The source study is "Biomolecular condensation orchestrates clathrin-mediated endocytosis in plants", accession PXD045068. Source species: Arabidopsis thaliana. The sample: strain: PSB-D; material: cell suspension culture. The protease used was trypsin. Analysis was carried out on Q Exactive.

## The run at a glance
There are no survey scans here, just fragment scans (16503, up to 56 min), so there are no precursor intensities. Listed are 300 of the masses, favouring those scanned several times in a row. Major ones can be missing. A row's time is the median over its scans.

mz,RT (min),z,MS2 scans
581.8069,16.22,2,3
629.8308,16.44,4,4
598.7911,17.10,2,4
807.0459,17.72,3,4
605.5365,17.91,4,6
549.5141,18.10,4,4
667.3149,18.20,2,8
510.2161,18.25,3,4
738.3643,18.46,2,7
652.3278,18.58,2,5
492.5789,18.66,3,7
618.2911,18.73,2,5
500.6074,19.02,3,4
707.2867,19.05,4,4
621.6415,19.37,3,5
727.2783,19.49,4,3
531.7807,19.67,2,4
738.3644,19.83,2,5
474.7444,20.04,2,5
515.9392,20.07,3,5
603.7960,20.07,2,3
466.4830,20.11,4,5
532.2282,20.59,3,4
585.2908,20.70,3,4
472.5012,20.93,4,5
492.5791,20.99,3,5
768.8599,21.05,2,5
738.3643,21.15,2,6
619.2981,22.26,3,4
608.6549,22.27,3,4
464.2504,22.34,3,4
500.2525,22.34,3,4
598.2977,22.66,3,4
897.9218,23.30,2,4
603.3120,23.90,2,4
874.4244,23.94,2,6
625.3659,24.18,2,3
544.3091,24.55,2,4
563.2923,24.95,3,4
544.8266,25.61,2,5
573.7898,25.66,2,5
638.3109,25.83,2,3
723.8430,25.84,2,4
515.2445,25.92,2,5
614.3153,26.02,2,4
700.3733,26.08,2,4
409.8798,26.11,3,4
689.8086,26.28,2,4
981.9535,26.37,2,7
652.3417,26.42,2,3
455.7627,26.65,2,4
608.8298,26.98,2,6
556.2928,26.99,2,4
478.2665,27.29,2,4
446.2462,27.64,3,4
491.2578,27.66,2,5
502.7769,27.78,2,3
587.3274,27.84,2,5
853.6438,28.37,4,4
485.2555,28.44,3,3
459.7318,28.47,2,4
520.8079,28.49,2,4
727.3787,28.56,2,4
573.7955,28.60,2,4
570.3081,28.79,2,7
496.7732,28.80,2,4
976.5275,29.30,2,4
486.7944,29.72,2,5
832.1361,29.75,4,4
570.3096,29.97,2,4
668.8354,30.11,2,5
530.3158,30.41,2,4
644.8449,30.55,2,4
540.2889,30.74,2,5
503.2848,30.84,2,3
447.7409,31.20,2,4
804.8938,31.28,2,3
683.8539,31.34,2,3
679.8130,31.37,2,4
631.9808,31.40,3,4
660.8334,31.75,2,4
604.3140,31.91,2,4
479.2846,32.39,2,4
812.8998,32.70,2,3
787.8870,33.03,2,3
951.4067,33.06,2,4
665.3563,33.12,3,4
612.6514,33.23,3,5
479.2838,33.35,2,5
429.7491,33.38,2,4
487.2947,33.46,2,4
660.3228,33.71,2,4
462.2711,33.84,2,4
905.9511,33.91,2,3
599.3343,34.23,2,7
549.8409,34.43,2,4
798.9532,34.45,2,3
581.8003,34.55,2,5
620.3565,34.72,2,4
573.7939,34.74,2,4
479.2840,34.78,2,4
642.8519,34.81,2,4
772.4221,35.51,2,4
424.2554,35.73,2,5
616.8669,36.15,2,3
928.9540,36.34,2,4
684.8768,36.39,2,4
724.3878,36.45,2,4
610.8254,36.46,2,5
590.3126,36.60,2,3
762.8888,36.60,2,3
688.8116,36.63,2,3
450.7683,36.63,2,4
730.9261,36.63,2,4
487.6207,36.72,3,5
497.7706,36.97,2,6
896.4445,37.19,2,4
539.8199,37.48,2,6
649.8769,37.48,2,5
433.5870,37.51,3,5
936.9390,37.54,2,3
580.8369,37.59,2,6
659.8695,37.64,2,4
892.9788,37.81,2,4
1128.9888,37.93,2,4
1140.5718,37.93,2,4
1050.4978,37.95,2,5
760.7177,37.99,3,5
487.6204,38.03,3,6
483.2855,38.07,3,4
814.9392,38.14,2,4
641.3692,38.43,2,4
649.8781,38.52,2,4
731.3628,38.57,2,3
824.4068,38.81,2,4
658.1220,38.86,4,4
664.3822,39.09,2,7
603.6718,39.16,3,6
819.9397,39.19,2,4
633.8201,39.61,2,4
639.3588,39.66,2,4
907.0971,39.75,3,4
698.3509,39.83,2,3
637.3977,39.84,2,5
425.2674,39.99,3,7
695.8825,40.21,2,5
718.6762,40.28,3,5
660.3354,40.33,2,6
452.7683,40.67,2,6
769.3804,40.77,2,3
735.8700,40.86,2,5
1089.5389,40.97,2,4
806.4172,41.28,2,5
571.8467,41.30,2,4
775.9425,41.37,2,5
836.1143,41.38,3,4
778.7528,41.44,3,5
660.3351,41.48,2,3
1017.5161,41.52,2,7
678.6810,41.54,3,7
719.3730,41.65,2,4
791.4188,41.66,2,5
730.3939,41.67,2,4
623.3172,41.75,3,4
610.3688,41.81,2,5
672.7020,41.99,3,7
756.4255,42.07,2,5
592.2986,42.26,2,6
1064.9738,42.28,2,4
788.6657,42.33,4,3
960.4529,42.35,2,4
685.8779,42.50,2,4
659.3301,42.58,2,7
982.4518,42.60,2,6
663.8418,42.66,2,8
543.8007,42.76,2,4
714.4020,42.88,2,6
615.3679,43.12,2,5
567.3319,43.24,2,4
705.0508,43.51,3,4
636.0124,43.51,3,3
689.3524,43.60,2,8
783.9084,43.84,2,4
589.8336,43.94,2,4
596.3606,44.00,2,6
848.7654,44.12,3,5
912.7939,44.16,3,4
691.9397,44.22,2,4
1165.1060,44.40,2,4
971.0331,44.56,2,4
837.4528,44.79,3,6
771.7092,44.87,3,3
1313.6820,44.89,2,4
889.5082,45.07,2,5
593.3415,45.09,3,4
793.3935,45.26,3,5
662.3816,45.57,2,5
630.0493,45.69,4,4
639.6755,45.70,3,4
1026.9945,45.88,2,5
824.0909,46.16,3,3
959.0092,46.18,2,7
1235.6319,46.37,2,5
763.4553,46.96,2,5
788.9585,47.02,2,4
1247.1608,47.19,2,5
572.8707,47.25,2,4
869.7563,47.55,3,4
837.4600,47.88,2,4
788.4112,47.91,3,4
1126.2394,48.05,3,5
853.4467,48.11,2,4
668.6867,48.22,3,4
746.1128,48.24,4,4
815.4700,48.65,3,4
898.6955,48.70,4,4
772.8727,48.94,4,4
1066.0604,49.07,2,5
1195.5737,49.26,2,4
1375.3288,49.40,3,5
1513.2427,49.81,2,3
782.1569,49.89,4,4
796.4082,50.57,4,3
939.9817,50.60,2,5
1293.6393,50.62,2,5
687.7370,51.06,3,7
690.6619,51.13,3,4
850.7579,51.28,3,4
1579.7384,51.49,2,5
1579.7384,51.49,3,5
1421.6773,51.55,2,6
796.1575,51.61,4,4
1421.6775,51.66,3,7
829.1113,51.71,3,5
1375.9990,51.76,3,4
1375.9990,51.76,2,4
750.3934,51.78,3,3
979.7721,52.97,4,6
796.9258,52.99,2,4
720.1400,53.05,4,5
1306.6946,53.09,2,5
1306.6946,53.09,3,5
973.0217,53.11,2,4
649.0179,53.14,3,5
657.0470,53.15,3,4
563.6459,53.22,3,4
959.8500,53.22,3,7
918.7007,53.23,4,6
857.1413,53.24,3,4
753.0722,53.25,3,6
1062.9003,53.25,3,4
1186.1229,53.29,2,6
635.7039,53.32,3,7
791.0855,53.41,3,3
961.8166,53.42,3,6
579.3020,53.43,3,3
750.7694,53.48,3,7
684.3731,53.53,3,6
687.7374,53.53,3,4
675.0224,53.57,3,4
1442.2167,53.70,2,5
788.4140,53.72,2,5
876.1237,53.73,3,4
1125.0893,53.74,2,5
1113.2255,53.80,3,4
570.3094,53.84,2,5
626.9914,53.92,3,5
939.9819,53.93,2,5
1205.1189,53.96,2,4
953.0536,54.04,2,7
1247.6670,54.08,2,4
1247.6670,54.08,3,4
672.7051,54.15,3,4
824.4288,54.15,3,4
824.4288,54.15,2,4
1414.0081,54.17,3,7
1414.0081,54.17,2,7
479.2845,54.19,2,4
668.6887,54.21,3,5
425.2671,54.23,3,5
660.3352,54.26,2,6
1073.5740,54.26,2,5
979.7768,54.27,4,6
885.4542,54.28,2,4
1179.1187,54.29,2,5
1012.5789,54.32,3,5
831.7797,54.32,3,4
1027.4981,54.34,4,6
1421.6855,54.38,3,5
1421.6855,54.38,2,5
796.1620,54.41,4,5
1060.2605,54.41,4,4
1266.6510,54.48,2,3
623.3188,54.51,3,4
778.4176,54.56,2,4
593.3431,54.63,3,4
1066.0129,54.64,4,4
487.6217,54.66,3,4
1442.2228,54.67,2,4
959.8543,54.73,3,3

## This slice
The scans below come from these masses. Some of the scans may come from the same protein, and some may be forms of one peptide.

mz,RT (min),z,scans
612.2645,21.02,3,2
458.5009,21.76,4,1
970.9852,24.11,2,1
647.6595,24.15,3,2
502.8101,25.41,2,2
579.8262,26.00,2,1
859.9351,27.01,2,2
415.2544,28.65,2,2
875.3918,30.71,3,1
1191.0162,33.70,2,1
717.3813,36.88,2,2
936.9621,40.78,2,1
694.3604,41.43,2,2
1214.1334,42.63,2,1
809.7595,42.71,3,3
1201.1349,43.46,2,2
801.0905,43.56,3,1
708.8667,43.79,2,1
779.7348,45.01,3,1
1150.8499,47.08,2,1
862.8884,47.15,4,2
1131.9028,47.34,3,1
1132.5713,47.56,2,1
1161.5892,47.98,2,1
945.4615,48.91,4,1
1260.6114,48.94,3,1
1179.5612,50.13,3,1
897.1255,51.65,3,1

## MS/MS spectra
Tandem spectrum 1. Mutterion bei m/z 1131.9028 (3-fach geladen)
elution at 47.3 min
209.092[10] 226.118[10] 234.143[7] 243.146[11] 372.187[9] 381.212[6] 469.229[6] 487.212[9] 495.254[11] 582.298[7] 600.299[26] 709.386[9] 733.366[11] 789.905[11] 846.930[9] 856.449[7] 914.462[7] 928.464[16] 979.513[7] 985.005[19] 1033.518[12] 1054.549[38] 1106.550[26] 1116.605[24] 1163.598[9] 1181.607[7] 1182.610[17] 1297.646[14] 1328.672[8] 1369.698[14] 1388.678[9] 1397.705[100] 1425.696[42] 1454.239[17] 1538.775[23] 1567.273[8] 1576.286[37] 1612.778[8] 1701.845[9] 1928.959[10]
Best match: NKEDLPEELIFHINYLGADQPTFTLNFSK, near certain, 99%
From: Glutamate decarboxylase 1 (GAD1, Q42521)
Fragment ions:
226.118 → b2-NH3
234.143 → y2
243.146 → b2
372.187 → b3
381.212 → y3
469.229 → internal-LPEE
487.212 → b4
495.254 → y4
600.299 → b5
709.386 → y6
733.366 → b12²⁺
789.905 → b13²⁺
846.930 → b14²⁺
856.449 → y7
928.464 → b15²⁺
985.005 → b16²⁺
1033.518 → y18²⁺
1054.549 → y9
1106.550 → b19²⁺
1163.598 → y20²⁺
1181.607 → b10
1182.610 → y10
1297.646 → y11
1328.672 → b11
1388.678 → y24-H2O²⁺
1397.705 → y24²⁺
1425.696 → y13
1454.239 → y25²⁺
1538.775 → y14
1567.273 → y27-H2O²⁺
1576.286 → y27²⁺
1701.845 → y15
1928.959 → y17

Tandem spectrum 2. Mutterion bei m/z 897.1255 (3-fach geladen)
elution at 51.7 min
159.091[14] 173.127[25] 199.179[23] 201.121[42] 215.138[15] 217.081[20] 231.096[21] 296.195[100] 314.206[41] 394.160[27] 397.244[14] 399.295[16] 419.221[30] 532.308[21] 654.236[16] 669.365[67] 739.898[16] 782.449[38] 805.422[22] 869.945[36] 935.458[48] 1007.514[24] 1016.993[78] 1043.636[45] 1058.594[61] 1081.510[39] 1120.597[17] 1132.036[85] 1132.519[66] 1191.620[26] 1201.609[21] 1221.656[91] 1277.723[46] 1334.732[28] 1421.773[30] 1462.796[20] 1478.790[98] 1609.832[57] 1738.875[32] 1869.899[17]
Best match: LSLITEYMEMGSLYYLLHLSGQK, near certain, 99%
From: Uncharacterized protein F14P22.230 (F14P22.230, Q9M2F3)
Fragment ions:
173.127 → a2
201.121 → b2
215.138 → internal-IT
231.096 → internal-TE
296.195 → b3-H2O
314.206 → b3
394.160 → internal-TEY
419.221 → y4
532.308 → y5
669.365 → y6
739.898 → y13²⁺
782.449 → y7
805.422 → y14²⁺
869.945 → y15²⁺
935.458 → y16²⁺
1016.993 → y17²⁺
1058.594 → y9
1081.510 → y18²⁺
1132.036 → y19²⁺
1221.656 → y10
1334.732 → y11
1421.773 → y12
1478.790 → y13
1609.832 → y14
1738.875 → y15
1869.899 → y16

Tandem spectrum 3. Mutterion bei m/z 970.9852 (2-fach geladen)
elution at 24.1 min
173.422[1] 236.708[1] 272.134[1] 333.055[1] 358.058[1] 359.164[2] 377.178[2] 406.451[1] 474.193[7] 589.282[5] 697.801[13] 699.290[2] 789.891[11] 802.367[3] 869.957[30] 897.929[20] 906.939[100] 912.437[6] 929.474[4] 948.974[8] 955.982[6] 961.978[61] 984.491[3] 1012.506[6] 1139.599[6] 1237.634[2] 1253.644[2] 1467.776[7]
Best match: SDRDTLNPIPSRPESEK, near certain, 99%
From: Gb|AAD14519.1 (At5g09620, Q9LXC6)
Fragment ions:
272.134 → internal-DR
359.164 → b3
474.193 → b4
589.282 → y5
789.891 → b14²⁺
802.367 → b7
869.957 → y15²⁺
897.929 → b16²⁺
912.437 → y8-NH3
929.474 → y8
961.978 → parent-H2O²⁺
1012.506 → b9
1139.599 → y10
1253.644 → y11
1467.776 → y13

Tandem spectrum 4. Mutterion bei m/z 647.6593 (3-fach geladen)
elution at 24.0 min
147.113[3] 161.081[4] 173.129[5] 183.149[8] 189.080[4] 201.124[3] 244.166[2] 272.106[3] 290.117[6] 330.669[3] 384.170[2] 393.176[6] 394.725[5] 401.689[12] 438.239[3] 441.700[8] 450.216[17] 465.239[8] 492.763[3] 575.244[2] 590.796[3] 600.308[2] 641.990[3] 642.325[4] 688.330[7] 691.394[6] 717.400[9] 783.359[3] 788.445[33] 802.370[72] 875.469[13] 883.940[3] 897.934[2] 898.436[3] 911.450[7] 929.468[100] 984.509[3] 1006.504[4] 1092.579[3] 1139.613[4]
The same neutral mass as scan 3, at another charge and at about the same time. Shared peaks include that scan's b7, b16²⁺, y8 and y10.
Best match: SDRDTLNPIPSRPESEK, very likely, 90%
From: Gb|AAD14519.1 (At5g09620, Q9LXC6)
Fragment ions:
147.113 → y1
393.176 → b7-NH3²⁺
401.689 → b7²⁺
441.700 → b8-NH3²⁺
450.216 → b8²⁺
465.239 → y8²⁺
575.244 → b5
641.990 → parent-NH3³⁺
642.325 → parent-NH3³⁺+i
688.330 → b6
802.370 → b7
897.934 → b16²⁺
898.436 → b16²⁺+i
911.450 → y8-H2O
929.468 → y8
1139.613 → y10

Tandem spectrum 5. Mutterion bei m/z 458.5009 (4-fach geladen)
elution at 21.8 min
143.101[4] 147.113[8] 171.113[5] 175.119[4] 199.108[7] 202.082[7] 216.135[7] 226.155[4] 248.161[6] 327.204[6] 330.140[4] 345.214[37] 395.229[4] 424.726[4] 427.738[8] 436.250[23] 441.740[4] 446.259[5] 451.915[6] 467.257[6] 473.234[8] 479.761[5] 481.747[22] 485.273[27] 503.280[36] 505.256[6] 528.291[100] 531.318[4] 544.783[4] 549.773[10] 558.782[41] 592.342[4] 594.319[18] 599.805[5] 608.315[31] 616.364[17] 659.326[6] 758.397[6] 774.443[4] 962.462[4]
Best match: SNQKPVGHNPGVIGTPTK, near certain, 99%
From: GBF-interacting protein 1 N-terminal domain-containing protein (Q9LVK1)
Fragment ions:
147.113 → y1
171.113 → internal-IG
199.108 → internal-TP
202.082 → b2
226.155 → internal-KP
248.161 → y2
327.204 → y3-H2O
330.140 → b3
345.214 → y3
424.726 → b8²⁺
446.259 → y4
473.234 → b9-NH3²⁺
481.747 → b9²⁺
485.273 → y5-H2O
503.280 → y5
549.773 → b11-H2O²⁺
558.782 → b11²⁺
599.805 → b12-NH3²⁺
608.315 → b12²⁺
616.364 → y6
962.462 → b9

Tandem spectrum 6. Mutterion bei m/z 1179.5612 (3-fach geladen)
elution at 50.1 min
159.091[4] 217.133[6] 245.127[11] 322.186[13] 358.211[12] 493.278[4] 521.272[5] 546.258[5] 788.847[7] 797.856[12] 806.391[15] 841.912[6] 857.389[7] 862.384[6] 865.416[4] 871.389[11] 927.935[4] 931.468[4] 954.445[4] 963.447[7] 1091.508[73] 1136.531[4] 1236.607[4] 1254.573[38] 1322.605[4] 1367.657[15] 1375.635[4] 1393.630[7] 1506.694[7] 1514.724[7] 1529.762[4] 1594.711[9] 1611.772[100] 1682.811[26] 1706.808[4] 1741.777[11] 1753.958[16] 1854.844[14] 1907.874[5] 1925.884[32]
Best match: ETGWDTPIHVDAASGGFIAPFLYPELEWDFR, very likely, 90%
From: Glutamate decarboxylase 1 (GAD1, Q42521)
Fragment ions:
159.091 → immonium W
217.133 → internal-PF-CO
245.127 → internal-PF
322.186 → y2
358.211 → internal-PFL
521.272 → internal-PFLY
546.258 → y8²⁺
788.847 → b16-H2O²⁺
797.856 → b16²⁺
806.391 → y12²⁺
841.912 → y13²⁺
862.384 → b17-H2O²⁺
865.416 → y6
871.389 → b17²⁺
927.935 → b18²⁺
954.445 → b19-H2O²⁺
963.447 → b19²⁺
1091.508 → y8
1136.531 → b10
1254.573 → y9
1322.605 → b12
1367.657 → y10
1393.630 → b13
1514.724 → y11
1594.711 → b16
1611.772 → y12
1682.811 → y13
1741.777 → b17
1854.844 → b18
1907.874 → b19-H2O
1925.884 → b19

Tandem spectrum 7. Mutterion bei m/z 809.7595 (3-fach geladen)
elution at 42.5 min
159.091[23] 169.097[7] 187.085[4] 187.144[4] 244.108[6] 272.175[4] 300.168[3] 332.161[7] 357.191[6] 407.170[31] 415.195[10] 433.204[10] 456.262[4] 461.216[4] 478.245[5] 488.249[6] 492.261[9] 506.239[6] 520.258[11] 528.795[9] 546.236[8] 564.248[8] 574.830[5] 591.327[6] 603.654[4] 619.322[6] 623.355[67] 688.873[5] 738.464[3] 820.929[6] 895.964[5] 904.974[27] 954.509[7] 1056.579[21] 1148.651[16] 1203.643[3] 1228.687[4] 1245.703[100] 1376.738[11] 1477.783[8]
Best match: YGWIVPAYTMPPNAQHITVLR, very likely, 90%
From: Glutamate decarboxylase 1 (GAD1, Q42521)
Fragment ions:
159.091 → immonium W
169.097 → internal-PA
244.108 → internal-GW
272.175 → internal-WI-CO
300.168 → internal-WI
332.161 → internal-PAY
357.191 → internal-GWI
407.170 → b3
433.204 → internal-PAYT
456.262 → internal-GWIV
492.261 → a4
520.258 → b4
564.248 → internal-PAYTM
574.830 → y10²⁺
591.327 → a5
619.322 → b5
623.355 → y11²⁺
688.873 → y12²⁺
738.464 → y6
820.929 → y14²⁺
895.964 → y16-H2O²⁺
904.974 → y16²⁺
954.509 → y17²⁺
1148.651 → y10
1228.687 → y11-NH3
1245.703 → y11
1376.738 → y12
1477.783 → y13

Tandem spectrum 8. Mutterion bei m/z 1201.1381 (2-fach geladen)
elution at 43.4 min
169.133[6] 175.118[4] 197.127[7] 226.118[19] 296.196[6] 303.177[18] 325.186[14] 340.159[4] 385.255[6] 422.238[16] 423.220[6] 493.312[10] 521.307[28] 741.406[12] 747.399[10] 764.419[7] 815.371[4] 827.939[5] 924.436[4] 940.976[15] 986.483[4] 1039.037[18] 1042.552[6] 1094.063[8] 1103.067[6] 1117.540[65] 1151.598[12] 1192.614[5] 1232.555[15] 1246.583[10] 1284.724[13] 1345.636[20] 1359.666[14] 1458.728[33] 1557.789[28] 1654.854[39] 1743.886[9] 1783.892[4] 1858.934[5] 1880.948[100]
Best match: VPQPVPEPVVLEPPQMFVDQR, near certain, 99%
From: Gb|AAD14519.1 (At5g09620, Q9LXC6)
Fragment ions:
169.133 → a2
175.118 → y1
197.127 → b2
226.118 → internal-PQ
296.196 → internal-PVV
303.177 → y2
325.186 → b3
422.238 → b4
423.220 → internal-PVPE
493.312 → a5
521.307 → b5
747.399 → b7
827.939 → y14²⁺
940.976 → y16²⁺
1039.037 → y18²⁺
1094.063 → y19-H2O²⁺
1103.067 → y19²⁺
1117.540 → y9
1151.598 → y20²⁺
1192.614 → parent-NH3²⁺
1246.583 → y10
1284.724 → b12
1359.666 → y11
1458.728 → y12
1557.789 → y13
1654.854 → y14
1783.892 → y15
1880.948 → y16

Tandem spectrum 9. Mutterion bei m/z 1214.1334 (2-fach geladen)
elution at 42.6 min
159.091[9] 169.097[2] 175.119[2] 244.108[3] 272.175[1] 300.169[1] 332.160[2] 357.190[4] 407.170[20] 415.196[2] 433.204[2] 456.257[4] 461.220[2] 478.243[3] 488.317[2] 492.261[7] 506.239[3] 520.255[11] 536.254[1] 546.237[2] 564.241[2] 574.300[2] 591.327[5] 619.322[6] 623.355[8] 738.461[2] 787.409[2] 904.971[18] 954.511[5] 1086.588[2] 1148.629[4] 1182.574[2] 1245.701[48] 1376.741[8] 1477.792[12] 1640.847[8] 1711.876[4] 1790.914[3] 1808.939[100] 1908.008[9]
The same neutral mass as scan 7, at another charge and at about the same time. Recurring here: scan 7's b5, y6, y11, y11²⁺, y12, y13, y16²⁺ and y17²⁺.
Best match: YGWIVPAYTMPPNAQHITVLR, near certain, 99%
From: Glutamate decarboxylase 1 (GAD1, Q42521)
Fragment ions:
159.091 → immonium W
169.097 → internal-PA
175.119 → y1
244.108 → internal-GW
272.175 → internal-WI-CO
300.169 → internal-WI
332.160 → internal-PAY
357.190 → internal-GWI
407.170 → b3
433.204 → internal-PAYT
456.257 → internal-GWIV
488.317 → y4
492.261 → a4
520.255 → b4
591.327 → a5
619.322 → b5
623.355 → y11²⁺
738.461 → y6
787.409 → b7
904.971 → y16²⁺
954.511 → y17²⁺
1182.574 → b10
1245.701 → y11
1376.741 → y12
1477.792 → y13
1640.847 → y14
1711.876 → y15
1790.914 → y16-H2O
1808.939 → y16
1908.008 → y17

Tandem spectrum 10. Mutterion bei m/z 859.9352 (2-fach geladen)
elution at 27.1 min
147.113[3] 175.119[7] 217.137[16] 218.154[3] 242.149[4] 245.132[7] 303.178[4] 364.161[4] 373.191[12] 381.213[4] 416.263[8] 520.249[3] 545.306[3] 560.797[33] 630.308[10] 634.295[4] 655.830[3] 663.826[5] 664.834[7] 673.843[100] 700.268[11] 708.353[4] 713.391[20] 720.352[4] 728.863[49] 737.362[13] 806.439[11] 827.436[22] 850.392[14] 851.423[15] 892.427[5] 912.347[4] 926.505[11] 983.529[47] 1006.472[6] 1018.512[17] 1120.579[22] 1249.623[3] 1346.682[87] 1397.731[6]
Best match: MLQPEHGVNPAEIQR, near certain, 99%
From: Gb|AAD14519.1 (At5g09620, Q9LXC6)
Fragment ions:
175.119 → y1
217.137 → a2
242.149 → internal-LQ
245.132 → b2
303.178 → y2
364.161 → internal-PEH
373.191 → b3
416.263 → y3
520.249 → internal-PEHGV
545.306 → y4
560.797 → y10²⁺
634.295 → internal-PEHGVN
664.834 → y12-H2O²⁺
673.843 → y12²⁺
713.391 → y6
728.863 → y13-H2O²⁺
827.436 → y7
851.423 → parent-NH3²⁺
892.427 → b8
926.505 → y8
983.529 → y9
1006.472 → b9
1120.579 → y10
1249.623 → y11
1346.682 → y12

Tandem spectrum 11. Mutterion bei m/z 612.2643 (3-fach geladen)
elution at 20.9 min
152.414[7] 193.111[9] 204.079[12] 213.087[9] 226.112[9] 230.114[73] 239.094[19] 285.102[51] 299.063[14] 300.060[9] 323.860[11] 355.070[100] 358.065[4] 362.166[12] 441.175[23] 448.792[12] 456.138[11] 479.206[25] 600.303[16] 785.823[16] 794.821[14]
Best match: no reliable match

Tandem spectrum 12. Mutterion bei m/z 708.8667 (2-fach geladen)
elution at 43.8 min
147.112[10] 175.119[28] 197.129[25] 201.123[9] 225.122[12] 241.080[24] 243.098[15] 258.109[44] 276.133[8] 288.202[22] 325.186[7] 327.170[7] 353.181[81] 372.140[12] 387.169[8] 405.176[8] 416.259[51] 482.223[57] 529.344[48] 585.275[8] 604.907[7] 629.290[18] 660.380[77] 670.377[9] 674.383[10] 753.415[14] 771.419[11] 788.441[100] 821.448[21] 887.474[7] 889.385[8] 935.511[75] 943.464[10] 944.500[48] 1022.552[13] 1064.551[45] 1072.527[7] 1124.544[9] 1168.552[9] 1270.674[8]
Best match: [-17.0265]-QIQEFQMIQIR, near certain, 99%
From: Gb|AAD14519.1 (At5g09620, Q9LXC6)
Fragment ions:
175.119 → y1
197.129 → a2
225.122 → b2
258.109 → internal-QE
276.133 → internal-FQ
288.202 → y2
325.186 → a3
353.181 → b3
405.176 → internal-QEF
416.259 → y3
482.223 → b4
529.344 → y4
629.290 → b5
660.380 → y5
771.419 → y6-NH3
788.441 → y6
935.511 → y7
1064.551 → y8

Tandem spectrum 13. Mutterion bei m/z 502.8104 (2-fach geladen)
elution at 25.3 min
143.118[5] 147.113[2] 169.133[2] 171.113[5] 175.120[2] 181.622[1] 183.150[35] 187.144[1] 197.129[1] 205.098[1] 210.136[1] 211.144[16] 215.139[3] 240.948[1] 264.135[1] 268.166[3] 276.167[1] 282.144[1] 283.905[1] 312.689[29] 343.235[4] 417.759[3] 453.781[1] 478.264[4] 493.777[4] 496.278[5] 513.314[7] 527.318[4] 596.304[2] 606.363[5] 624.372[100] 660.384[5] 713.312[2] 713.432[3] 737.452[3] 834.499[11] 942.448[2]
Best match: VAPIPPSPVK, near certain, 99%
From: Gb|AAD14519.1 (At5g09620, Q9LXC6)
Fragment ions:
143.118 → a2
147.113 → y1
169.133 → internal-PV-CO
171.113 → b2
183.150 → internal-PI-CO
197.129 → internal-PV
211.144 → internal-PI
264.135 → internal-PPS-H2O
268.166 → b3
282.144 → internal-PPS
312.689 → y6²⁺
343.235 → y3
417.759 → y8²⁺
478.264 → internal-PPSPV
527.318 → y5
606.363 → y6-H2O
624.372 → y6
737.452 → y7

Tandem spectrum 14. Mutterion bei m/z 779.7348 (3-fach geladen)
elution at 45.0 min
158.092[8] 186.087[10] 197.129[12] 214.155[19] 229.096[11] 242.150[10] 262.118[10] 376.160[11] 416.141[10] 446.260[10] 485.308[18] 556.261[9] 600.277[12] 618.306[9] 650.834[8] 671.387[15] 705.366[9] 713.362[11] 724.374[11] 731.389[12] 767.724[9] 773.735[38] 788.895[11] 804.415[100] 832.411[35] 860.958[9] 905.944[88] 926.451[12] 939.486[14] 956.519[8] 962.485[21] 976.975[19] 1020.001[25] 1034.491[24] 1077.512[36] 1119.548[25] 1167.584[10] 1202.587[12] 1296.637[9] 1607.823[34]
Best match: QLFNNIPTLEDLHALGDEGLK, very likely, 90%
From: Uncharacterized protein F14P22.230 (F14P22.230, Q9M2F3)
Fragment ions:
214.155 → a2
242.150 → b2
262.118 → internal-FN
376.160 → internal-FNN
446.260 → y4
556.261 → internal-PTLED
600.277 → b5-NH3
618.306 → y6
705.366 → y13²⁺
713.362 → b6-NH3
731.389 → y7
773.735 → parent-H2O³⁺
804.415 → y15²⁺
860.958 → y16²⁺
939.486 → y9
1296.637 → y12
1607.823 → y15

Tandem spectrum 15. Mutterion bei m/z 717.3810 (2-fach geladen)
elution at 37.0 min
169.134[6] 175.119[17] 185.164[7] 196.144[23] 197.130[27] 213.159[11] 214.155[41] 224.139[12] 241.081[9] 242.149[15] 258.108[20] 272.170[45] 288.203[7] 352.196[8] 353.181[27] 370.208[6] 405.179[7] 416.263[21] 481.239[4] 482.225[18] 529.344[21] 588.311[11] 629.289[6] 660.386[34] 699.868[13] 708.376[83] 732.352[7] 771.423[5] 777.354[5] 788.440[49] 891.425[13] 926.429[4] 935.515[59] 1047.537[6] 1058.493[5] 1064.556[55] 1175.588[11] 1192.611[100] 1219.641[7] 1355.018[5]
Compared with scan 12, this peptide measures about 17.03 Da heavier. The peaks in common include that scan's y1, y2, y3, y4, y5, y6, y7 and y8. Shifted by that mass: scan 12's b2 to 242.149, b3 to 370.208.
Best match: QIQEFQMIQIR, near certain, 99%
From: Gb|AAD14519.1 (At5g09620, Q9LXC6)
Fragment ions:
175.119 → y1
214.155 → a2
224.139 → b2-H2O
242.149 → b2
258.108 → internal-QE
288.203 → y2
352.196 → b3-H2O
353.181 → b3-NH3
370.208 → b3
405.179 → internal-QEF
416.263 → y3
481.239 → b4-H2O
482.225 → b4-NH3
529.344 → y4
629.289 → b5-NH3
660.386 → y5
708.376 → parent-H2O²⁺
771.423 → y6-NH3
788.440 → y6
935.515 → y7
1047.537 → y8-NH3
1064.556 → y8
1175.588 → y9-NH3
1192.611 → y9

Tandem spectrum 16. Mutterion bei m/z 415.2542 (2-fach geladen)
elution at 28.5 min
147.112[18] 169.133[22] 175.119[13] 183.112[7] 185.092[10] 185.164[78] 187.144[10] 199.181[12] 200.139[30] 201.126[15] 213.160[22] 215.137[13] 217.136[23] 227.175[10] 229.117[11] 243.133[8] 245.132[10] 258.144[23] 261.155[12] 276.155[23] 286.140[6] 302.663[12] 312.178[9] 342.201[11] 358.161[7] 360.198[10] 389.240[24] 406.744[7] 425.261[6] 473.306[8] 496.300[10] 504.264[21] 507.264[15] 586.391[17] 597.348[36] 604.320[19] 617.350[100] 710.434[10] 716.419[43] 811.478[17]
Best match: LVIDIEK, near certain, 99%
From: Glutamate decarboxylase 1 (GAD1, Q42521)
Fragment ions:
147.112 → y1
185.164 → a2
213.160 → b2
215.137 → internal-IE-CO
229.117 → internal-ID
243.133 → internal-IE
258.144 → y2-H2O
276.155 → y2
342.201 → internal-IDI
358.161 → internal-DIE
389.240 → y3
406.744 → parent-NH3²⁺
504.264 → y4
617.350 → y5
716.419 → y6

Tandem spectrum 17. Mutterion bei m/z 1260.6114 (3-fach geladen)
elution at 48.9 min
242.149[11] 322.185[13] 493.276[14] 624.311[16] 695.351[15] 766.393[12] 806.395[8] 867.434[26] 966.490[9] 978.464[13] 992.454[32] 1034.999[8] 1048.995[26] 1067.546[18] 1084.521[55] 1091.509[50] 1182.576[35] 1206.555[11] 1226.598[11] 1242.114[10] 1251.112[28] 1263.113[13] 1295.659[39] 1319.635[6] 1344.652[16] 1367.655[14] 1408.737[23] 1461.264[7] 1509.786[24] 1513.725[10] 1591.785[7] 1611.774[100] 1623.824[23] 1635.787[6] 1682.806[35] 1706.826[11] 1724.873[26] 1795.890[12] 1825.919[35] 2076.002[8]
Best match: NKETGWDTPIHVDAASGGFIAPFLYPELEWDFR picked at isotope +1, very likely, 90%
From: Glutamate decarboxylase 1 (GAD1, Q42521)
Fragment ions:
322.185 → y2
806.395 → y12²⁺
992.454 → b19²⁺
1048.995 → b20²⁺
1084.521 → b21²⁺
1091.509 → y8
1263.113 → b24²⁺
1344.652 → b25²⁺
1367.655 → y10
1611.774 → y12
1635.787 → b15
1682.806 → y13
1795.890 → y14

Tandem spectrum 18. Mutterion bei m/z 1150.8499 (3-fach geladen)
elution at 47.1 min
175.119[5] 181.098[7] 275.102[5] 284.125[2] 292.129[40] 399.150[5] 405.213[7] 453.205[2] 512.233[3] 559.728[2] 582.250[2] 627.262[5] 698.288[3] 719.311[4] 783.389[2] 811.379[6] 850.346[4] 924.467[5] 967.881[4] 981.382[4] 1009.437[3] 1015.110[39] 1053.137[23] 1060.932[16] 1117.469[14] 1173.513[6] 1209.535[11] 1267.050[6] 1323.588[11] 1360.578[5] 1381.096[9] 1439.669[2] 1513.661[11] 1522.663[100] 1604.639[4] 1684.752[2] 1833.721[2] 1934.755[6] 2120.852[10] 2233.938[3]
Best match: YQLPGEDLDALISVTNDEDLEHMMHEYDR picked at isotope +2, near certain, 99%
From: Gb|AAD14519.1 (At5g09620, Q9LXC6)
Fragment ions:
175.119 → y1
275.102 → b2-NH3
284.125 → internal-PGE
292.129 → b2
399.150 → internal-PGED
405.213 → b3
453.205 → y3
512.233 → internal-PGEDL
559.728 → y8²⁺
582.250 → y4
627.262 → internal-PGEDLD
719.311 → y5
850.346 → y6
967.881 → y15²⁺
981.382 → y7
1053.137 → y27³⁺
1060.932 → y17²⁺
1117.469 → y18²⁺
1209.535 → y20²⁺
1267.050 → y21²⁺
1323.588 → y22²⁺
1360.578 → y10
1381.096 → y23²⁺
1513.661 → y26-H2O²⁺
1522.663 → y26²⁺
1604.639 → y12
1833.721 → y14
1934.755 → y15
2120.852 → y17
2233.938 → y18

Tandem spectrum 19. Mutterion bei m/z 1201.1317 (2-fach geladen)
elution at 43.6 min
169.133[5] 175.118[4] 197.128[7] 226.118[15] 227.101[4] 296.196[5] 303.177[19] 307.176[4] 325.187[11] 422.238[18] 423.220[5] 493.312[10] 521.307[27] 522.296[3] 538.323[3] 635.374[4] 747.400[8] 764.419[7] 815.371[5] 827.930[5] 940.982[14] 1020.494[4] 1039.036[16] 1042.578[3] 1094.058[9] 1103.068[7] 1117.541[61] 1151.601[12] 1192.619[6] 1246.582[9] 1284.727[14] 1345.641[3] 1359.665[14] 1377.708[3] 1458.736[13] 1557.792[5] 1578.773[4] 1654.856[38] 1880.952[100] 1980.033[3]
The same precursor as scan 8 and at about the same time. Recurring here: scan 8's y13, y14, y14²⁺, y16, y16²⁺, y18²⁺, y19²⁺ and y20²⁺.
Best match: VPQPVPEPVVLEPPQMFVDQR, near certain, 99%
From: Gb|AAD14519.1 (At5g09620, Q9LXC6)
Fragment ions:
169.133 → a2
175.118 → y1
197.128 → b2
226.118 → internal-PQ
227.101 → internal-PE
296.196 → internal-PVV
303.177 → y2
307.176 → b3-H2O
325.187 → b3
422.238 → b4
423.220 → internal-PVPE
493.312 → a5
521.307 → b5
538.323 → internal-PVVLE
635.374 → internal-PEPVVL
747.400 → b7
827.930 → y14²⁺
940.982 → y16²⁺
1020.494 → y8
1039.036 → y18²⁺
1042.578 → b10
1094.058 → y19-H2O²⁺
1103.068 → y19²⁺
1117.541 → y9
1151.601 → y20²⁺
1192.619 → parent-NH3²⁺
1246.582 → y10
1284.727 → b12
1359.665 → y11
1458.736 → y12
1557.792 → y13
1654.856 → y14
1880.952 → y16
1980.033 → y17

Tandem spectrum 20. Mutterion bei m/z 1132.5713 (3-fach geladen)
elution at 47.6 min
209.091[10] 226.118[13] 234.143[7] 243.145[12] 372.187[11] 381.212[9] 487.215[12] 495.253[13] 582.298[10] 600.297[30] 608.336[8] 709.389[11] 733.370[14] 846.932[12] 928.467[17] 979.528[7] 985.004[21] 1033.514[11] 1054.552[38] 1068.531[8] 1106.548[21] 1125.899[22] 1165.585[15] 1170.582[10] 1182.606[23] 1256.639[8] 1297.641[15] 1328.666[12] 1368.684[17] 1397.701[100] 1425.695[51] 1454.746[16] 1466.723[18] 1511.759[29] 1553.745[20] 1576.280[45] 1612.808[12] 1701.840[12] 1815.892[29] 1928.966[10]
Best match: NKEDLPEELIFHINYLGADQPTFTLNFSK picked at isotope +2, near certain, 99%
From: Glutamate decarboxylase 1 (GAD1, Q42521)
Fragment ions:
226.118 → b2-NH3
234.143 → y2
243.145 → b2
372.187 → b3
381.212 → y3
487.215 → b4
495.253 → y4
600.297 → b5
608.336 → y5
709.389 → y6
733.370 → b12²⁺
846.932 → b14²⁺
928.467 → b15²⁺
985.004 → b16²⁺
1033.514 → y18²⁺
1054.552 → y9
1068.531 → b9
1106.548 → b19²⁺
1125.899 → parent-H2O³⁺
1165.585 → y10-NH3
1170.582 → b20²⁺
1182.606 → y10
1297.641 → y11
1328.666 → b11
1368.684 → y12
1397.701 → y24²⁺
1425.695 → y13
1511.759 → y26²⁺
1576.280 → y27²⁺
1701.840 → y15
1815.892 → y16
1928.966 → y17

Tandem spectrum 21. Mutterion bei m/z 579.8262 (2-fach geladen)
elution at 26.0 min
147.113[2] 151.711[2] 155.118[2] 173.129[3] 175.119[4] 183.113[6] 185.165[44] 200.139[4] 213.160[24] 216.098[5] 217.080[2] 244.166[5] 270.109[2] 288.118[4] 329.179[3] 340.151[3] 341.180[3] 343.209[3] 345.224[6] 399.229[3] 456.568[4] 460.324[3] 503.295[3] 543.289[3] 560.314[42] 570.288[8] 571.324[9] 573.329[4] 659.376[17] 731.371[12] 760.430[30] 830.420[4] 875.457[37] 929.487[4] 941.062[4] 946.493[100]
Best match: VLADTVGLQSR, near certain, 99%
From: Uncharacterized protein F14P22.230 (F14P22.230, Q9M2F3)
Fragment ions:
175.119 → y1
185.165 → a2
213.160 → b2
216.098 → internal-QS
217.080 → internal-DT
270.109 → internal-ADT-H2O
288.118 → internal-ADT
329.179 → internal-LQS
399.229 → b4
503.295 → y4
543.289 → y5-NH3
560.314 → y5
659.376 → y6
760.430 → y7
875.457 → y8
946.493 → y9

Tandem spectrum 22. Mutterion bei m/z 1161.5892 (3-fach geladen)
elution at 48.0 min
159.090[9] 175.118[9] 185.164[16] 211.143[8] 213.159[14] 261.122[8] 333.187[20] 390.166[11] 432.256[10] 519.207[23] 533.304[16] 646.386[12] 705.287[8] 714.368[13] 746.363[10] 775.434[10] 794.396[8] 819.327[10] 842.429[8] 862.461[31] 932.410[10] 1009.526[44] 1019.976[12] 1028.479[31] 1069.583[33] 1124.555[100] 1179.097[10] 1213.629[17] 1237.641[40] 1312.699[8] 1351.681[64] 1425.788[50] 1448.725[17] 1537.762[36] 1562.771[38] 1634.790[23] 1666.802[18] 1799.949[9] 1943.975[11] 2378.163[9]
Best match: VLGSPMFQNKPLLPYEEWNIDFSELTVGTR picked at isotope +2, near certain, 99%
From: Uncharacterized protein F14P22.230 (F14P22.230, Q9M2F3)
Fragment ions:
159.090 → immonium W
175.118 → y1
185.164 → a2
211.143 → internal-PL
213.159 → b2
261.122 → internal-PY
333.187 → y3
390.166 → internal-PYE
432.256 → y4
519.207 → internal-PYEE
533.304 → y5
646.386 → y6
705.287 → internal-PYEEW
714.368 → b7-H2O
746.363 → internal-PMFQNK
775.434 → y7
819.327 → internal-PYEEWN
862.461 → y8
1009.526 → y9
1019.976 → y17-NH3²⁺
1028.479 → y17²⁺
1124.555 → y10
1179.097 → b20²⁺
1237.641 → y11
1312.699 → b12
1351.681 → y12
1425.788 → b13
1448.725 → y24²⁺
1537.762 → y13
1562.771 → y26²⁺
1634.790 → y28²⁺
1666.802 → y14
1943.975 → b17

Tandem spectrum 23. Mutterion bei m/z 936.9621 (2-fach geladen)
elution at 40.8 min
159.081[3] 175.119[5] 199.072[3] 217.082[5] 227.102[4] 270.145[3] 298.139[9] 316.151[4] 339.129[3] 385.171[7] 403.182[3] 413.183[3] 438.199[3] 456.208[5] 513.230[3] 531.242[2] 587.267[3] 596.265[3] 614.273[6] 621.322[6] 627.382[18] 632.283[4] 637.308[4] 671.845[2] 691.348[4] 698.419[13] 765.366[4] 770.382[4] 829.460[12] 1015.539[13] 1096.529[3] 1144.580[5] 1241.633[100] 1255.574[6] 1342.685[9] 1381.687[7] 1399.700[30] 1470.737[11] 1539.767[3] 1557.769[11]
Best match: DTVSAGTPEWMAPELIR, near certain, 99%
From: Uncharacterized protein F14P22.230 (F14P22.230, Q9M2F3)
Fragment ions:
175.119 → y1
199.072 → b2-H2O
217.082 → b2
227.102 → internal-PE
298.139 → b3-H2O
316.151 → b3
385.171 → b4-H2O
403.182 → b4
413.183 → internal-PEW
456.208 → b5-H2O
513.230 → b6-H2O
531.242 → b6
614.273 → b7-H2O
621.322 → y10²⁺
627.382 → y5
632.283 → b7
671.845 → y11²⁺
691.348 → y12-H2O²⁺
698.419 → y6
770.382 → y14-H2O²⁺
829.460 → y7
1015.539 → y8
1144.580 → y9
1241.633 → y10
1342.685 → y11
1381.687 → y12-H2O
1399.700 → y12
1470.737 → y13
1539.767 → y14-H2O
1557.769 → y14

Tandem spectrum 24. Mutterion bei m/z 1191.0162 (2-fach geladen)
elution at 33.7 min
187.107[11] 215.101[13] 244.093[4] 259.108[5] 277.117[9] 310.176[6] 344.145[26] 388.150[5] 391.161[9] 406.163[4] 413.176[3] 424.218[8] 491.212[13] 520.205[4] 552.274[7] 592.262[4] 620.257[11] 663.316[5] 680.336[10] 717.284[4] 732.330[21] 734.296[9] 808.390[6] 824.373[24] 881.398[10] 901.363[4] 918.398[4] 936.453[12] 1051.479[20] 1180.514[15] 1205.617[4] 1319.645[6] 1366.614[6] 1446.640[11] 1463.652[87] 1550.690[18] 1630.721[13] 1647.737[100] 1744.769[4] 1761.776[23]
Best match: DVEFENPSPWEDQQQQNYK, near certain, 99%
From: Gb|AAD14519.1 (At5g09620, Q9LXC6)
Fragment ions:
187.107 → a2
215.101 → b2
244.093 → internal-EN
259.108 → internal-EF-H2O
277.117 → internal-EF
310.176 → y2
344.145 → b3
388.150 → internal-EFE-H2O
391.161 → internal-FEN
406.163 → internal-EFE
424.218 → y3
491.212 → b4
520.205 → internal-EFEN
552.274 → y4
592.262 → a5
620.257 → b5
663.316 → y5-NH3
680.336 → y5
732.330 → y11²⁺
734.296 → b6
808.390 → y6
824.373 → y13²⁺
881.398 → y14²⁺
901.363 → b8-NH3
936.453 → y7
1051.479 → y8
1180.514 → y9
1366.614 → y10
1446.640 → y11-NH3
1463.652 → y11
1550.690 → y12
1630.721 → y13-NH3
1647.737 → y13
1744.769 → y14-NH3
1761.776 → y14

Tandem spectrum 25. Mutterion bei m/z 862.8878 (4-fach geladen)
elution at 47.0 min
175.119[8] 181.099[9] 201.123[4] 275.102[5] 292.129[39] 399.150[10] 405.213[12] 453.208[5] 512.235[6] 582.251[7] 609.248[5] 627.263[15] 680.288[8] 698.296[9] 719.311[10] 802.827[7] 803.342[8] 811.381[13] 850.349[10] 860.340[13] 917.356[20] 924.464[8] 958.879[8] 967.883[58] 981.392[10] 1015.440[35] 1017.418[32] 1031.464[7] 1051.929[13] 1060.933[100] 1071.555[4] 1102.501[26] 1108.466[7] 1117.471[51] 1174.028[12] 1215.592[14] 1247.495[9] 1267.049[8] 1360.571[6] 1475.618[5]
Best match: YQLPGEDLDALISVTNDEDLEHMMHEYDR, near certain, 99%
From: Gb|AAD14519.1 (At5g09620, Q9LXC6)
Fragment ions:
175.119 → y1
201.123 → internal-IS
275.102 → b2-NH3
292.129 → b2
399.150 → internal-PGED
405.213 → b3
453.208 → y3
512.235 → internal-PGEDL
582.251 → y4
627.263 → internal-PGEDLD
719.311 → y5
802.827 → y12²⁺
850.349 → y6
860.340 → y13²⁺
917.356 → y14²⁺
958.879 → y15-H2O²⁺
967.883 → y15²⁺
981.392 → y7
1015.440 → y26³⁺
1017.418 → y16²⁺
1031.464 → b9
1051.929 → y17-H2O²⁺
1060.933 → y17²⁺
1102.501 → b10
1108.466 → y18-H2O²⁺
1117.471 → y18²⁺
1174.028 → y19²⁺
1215.592 → b11
1247.495 → y9
1267.049 → y21²⁺
1360.571 → y10

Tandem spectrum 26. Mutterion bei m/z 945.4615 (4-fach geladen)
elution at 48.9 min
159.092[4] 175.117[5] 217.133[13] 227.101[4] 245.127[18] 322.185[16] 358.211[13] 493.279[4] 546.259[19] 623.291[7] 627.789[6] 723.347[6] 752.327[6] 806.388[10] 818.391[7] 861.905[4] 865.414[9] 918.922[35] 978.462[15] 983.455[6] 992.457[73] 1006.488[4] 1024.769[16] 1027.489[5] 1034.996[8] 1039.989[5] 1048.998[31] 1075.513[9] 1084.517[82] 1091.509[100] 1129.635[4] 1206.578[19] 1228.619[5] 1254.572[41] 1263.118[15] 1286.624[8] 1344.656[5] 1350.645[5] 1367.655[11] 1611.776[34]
Compared with scan 6, the neutral mass is about 242.16 Da heavier. Shared peaks include scan 6's y2, y6, y8, y8²⁺, y9, y10, y12 and y12²⁺. Moved by the same mass, divided by the ion's charge: that scan's b16²⁺ to 918.922 (b18²⁺ here), b17²⁺ to 992.457 (b19²⁺ here), b18²⁺ to 1048.998 (b20²⁺ here), b19²⁺ to 1084.517 (b21²⁺ here).
Best match: NKETGWDTPIHVDAASGGFIAPFLYPELEWDFR, very likely, 90%
From: Glutamate decarboxylase 1 (GAD1, Q42521)
Fragment ions:
159.092 → immonium W
175.117 → y1
217.133 → internal-PF-CO
227.101 → internal-PE
245.127 → internal-PF
322.185 → y2
358.211 → internal-PFL
546.259 → y8²⁺
623.291 → y4
627.789 → y9²⁺
723.347 → b21³⁺
752.327 → y5
806.388 → y12²⁺
818.391 → b15²⁺
861.905 → b16²⁺
865.414 → y6
918.922 → b18²⁺
983.455 → b19-H2O²⁺
992.457 → b19²⁺
1039.989 → b20-H2O²⁺
1048.998 → b20²⁺
1075.513 → b21-H2O²⁺
1084.517 → b21²⁺
1091.509 → y8
1206.578 → b23²⁺
1254.572 → y9
1263.118 → b24²⁺
1344.656 → b25²⁺
1367.655 → y10
1611.776 → y12

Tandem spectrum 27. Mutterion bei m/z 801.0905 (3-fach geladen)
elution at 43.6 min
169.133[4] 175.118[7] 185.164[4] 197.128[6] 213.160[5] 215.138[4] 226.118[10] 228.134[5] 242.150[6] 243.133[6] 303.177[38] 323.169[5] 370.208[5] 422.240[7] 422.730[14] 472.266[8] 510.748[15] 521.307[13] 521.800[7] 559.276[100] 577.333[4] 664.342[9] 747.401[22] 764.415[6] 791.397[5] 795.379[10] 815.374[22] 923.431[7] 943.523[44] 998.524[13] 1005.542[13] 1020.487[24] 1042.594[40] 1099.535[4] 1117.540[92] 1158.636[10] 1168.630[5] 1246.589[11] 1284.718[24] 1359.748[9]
The same neutral mass as scan 19, at another charge and at about the same time. Shared peaks include scan 19's b7, b10, b12, y1, y2, y8, y9 and y10.
Best match: VPQPVPEPVVLEPPQMFVDQR, very likely, 95%
From: Gb|AAD14519.1 (At5g09620, Q9LXC6)
Fragment ions:
169.133 → a2
175.118 → y1
185.164 → internal-VL-CO
197.128 → b2
213.160 → internal-VL
215.138 → internal-LE-CO
226.118 → internal-PQ
243.133 → internal-LE
303.177 → y2
323.169 → internal-PQP
422.240 → b4
510.748 → y8²⁺
521.307 → b5
559.276 → y9²⁺
664.342 → y5
747.401 → b7
795.379 → y6
923.431 → y7
943.523 → b9
1020.487 → y8
1042.594 → b10
1099.535 → y9-H2O
1117.540 → y9
1246.589 → y10
1284.718 → b12

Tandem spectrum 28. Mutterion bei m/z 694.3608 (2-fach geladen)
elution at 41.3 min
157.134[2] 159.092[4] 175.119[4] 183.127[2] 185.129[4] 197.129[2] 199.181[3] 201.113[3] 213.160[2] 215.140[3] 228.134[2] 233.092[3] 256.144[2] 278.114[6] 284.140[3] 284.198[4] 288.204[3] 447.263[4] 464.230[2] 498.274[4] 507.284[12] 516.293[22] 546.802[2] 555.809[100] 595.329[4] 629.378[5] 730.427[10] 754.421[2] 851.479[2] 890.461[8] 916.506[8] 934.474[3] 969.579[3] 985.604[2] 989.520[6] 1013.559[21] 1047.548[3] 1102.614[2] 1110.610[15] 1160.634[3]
Best match: YNPPWTLPPFR, near certain, 99%
From: SOUL heme-binding family protein (SOUL-1, F4IRX7)
Fragment ions:
159.092 → immonium W
175.119 → y1
197.129 → internal-TL-H2O
215.140 → internal-TL
256.144 → internal-PW-CO
278.114 → b2
284.140 → internal-PW
498.274 → y8-H2O²⁺
507.284 → y8²⁺
516.293 → y4
546.802 → y9-H2O²⁺
555.809 → y9²⁺
595.329 → internal-PPWTL
629.378 → y5
730.427 → y6
916.506 → y7
1013.559 → y8
1110.610 → y9

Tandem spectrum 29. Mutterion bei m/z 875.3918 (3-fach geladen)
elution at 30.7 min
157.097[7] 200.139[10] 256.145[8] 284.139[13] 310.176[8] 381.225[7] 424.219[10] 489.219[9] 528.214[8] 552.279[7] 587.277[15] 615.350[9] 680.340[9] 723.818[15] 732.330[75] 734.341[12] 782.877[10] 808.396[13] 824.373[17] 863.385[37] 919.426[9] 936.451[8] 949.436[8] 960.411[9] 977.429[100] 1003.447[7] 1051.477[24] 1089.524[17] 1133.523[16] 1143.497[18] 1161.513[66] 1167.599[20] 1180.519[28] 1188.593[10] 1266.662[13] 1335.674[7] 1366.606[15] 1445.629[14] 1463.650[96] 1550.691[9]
Relative to scan 24, this peptide measures about 243.14 Da heavier. Recurring here: that scan's y7, y8, y9, y10, y11, y11²⁺, y12 and y13²⁺. Moved by the same mass: scan 24's b3 to 587.277 (b5 here), b4 to 734.341 (b6 here), b5 to 863.385 (b7 here), b6 to 977.429 (b8 here).
Best match: SRDVEFENPSPWEDQQQQNYK, near certain, 99%
From: Gb|AAD14519.1 (At5g09620, Q9LXC6)
Fragment ions:
256.145 → internal-PW-CO
284.139 → internal-PW
310.176 → y2
424.219 → y3
489.219 → b8²⁺
552.279 → y4
587.277 → b5
680.340 → y5
723.818 → y11-NH3²⁺
732.330 → y11²⁺
734.341 → b6
808.396 → y6
824.373 → y13²⁺
863.385 → b7
919.426 → y7-NH3
936.451 → y7
949.436 → a8
960.411 → b8-NH3
977.429 → b8
1051.477 → y8
1133.523 → a10
1143.497 → b10-H2O
1161.513 → b10
1180.519 → y9
1366.606 → y10
1445.629 → y11-H2O
1463.650 → y11
1550.691 → y12

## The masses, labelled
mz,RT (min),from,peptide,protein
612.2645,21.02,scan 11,unassigned,-
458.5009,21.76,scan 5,SNQKPVGHNPGVIGTPTK,GBF-interacting protein 1 N-terminal domain-containing protein (Q9LVK1)
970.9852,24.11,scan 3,SDRDTLNPIPSRPESEK,Gb|AAD14519.1 (Q9LXC6)
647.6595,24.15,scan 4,SDRDTLNPIPSRPESEK,Gb|AAD14519.1 (Q9LXC6)
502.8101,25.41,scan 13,VAPIPPSPVK,Gb|AAD14519.1 (Q9LXC6)
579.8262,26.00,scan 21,VLADTVGLQSR,F14P22.230
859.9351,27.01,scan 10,MLQPEHGVNPAEIQR,Gb|AAD14519.1 (Q9LXC6)
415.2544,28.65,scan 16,LVIDIEK,GAD1
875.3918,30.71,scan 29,SRDVEFENPSPWEDQQQQNYK,Gb|AAD14519.1 (Q9LXC6)
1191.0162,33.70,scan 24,DVEFENPSPWEDQQQQNYK,Gb|AAD14519.1 (Q9LXC6)
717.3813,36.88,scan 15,QIQEFQMIQIR,Gb|AAD14519.1 (Q9LXC6)
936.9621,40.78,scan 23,DTVSAGTPEWMAPELIR,F14P22.230
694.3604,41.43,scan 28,YNPPWTLPPFR,SOUL-1
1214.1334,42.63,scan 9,YGWIVPAYTMPPNAQHITVLR,GAD1
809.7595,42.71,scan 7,YGWIVPAYTMPPNAQHITVLR,GAD1
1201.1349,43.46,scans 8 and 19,VPQPVPEPVVLEPPQMFVDQR,Gb|AAD14519.1 (Q9LXC6)
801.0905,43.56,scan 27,VPQPVPEPVVLEPPQMFVDQR,Gb|AAD14519.1 (Q9LXC6)
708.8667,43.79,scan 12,[-17.0265]-QIQEFQMIQIR,Gb|AAD14519.1 (Q9LXC6)
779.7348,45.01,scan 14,QLFNNIPTLEDLHALGDEGLK,F14P22.230
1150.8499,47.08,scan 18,YQLPGEDLDALISVTNDEDLEHMMHEYDR picked at isotope +2,Gb|AAD14519.1 (Q9LXC6)
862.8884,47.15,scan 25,YQLPGEDLDALISVTNDEDLEHMMHEYDR,Gb|AAD14519.1 (Q9LXC6)
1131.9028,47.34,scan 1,NKEDLPEELIFHINYLGADQPTFTLNFSK,GAD1
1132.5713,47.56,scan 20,NKEDLPEELIFHINYLGADQPTFTLNFSK picked at isotope +2,GAD1
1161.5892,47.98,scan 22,VLGSPMFQNKPLLPYEEWNIDFSELTVGTR picked at isotope +2,F14P22.230
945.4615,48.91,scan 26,NKETGWDTPIHVDAASGGFIAPFLYPELEWDFR,GAD1
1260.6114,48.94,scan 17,NKETGWDTPIHVDAASGGFIAPFLYPELEWDFR picked at isotope +1,GAD1
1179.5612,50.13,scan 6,ETGWDTPIHVDAASGGFIAPFLYPELEWDFR,GAD1
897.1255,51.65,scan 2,LSLITEYMEMGSLYYLLHLSGQK,F14P22.230

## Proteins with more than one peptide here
- Scans 1, 6, 7, 9, 16, 17, 20 and 26: 5 peptides of Glutamate decarboxylase 1 (GAD1, Q42521). These scans cover residues 232-264, 292-320, 398-418 and 433-439 of its 502 residues.
- Scans 2, 14, 21, 22 and 23: 5 peptides of Uncharacterized protein F14P22.230 (F14P22.230, Q9M2F3). These scans cover residues 89-109, 196-206, 529-558, 630-652 and 715-731 of its 816 residues.
- Scans 3, 4, 8, 10, 12, 13, 15, 18, 19, 24, 25, 27 and 29: 8 peptides of Gb|AAD14519.1 (At5g09620, Q9LXC6). These scans cover residues 19-39, 101-129, 162-178 and 196-252 of its 531 residues.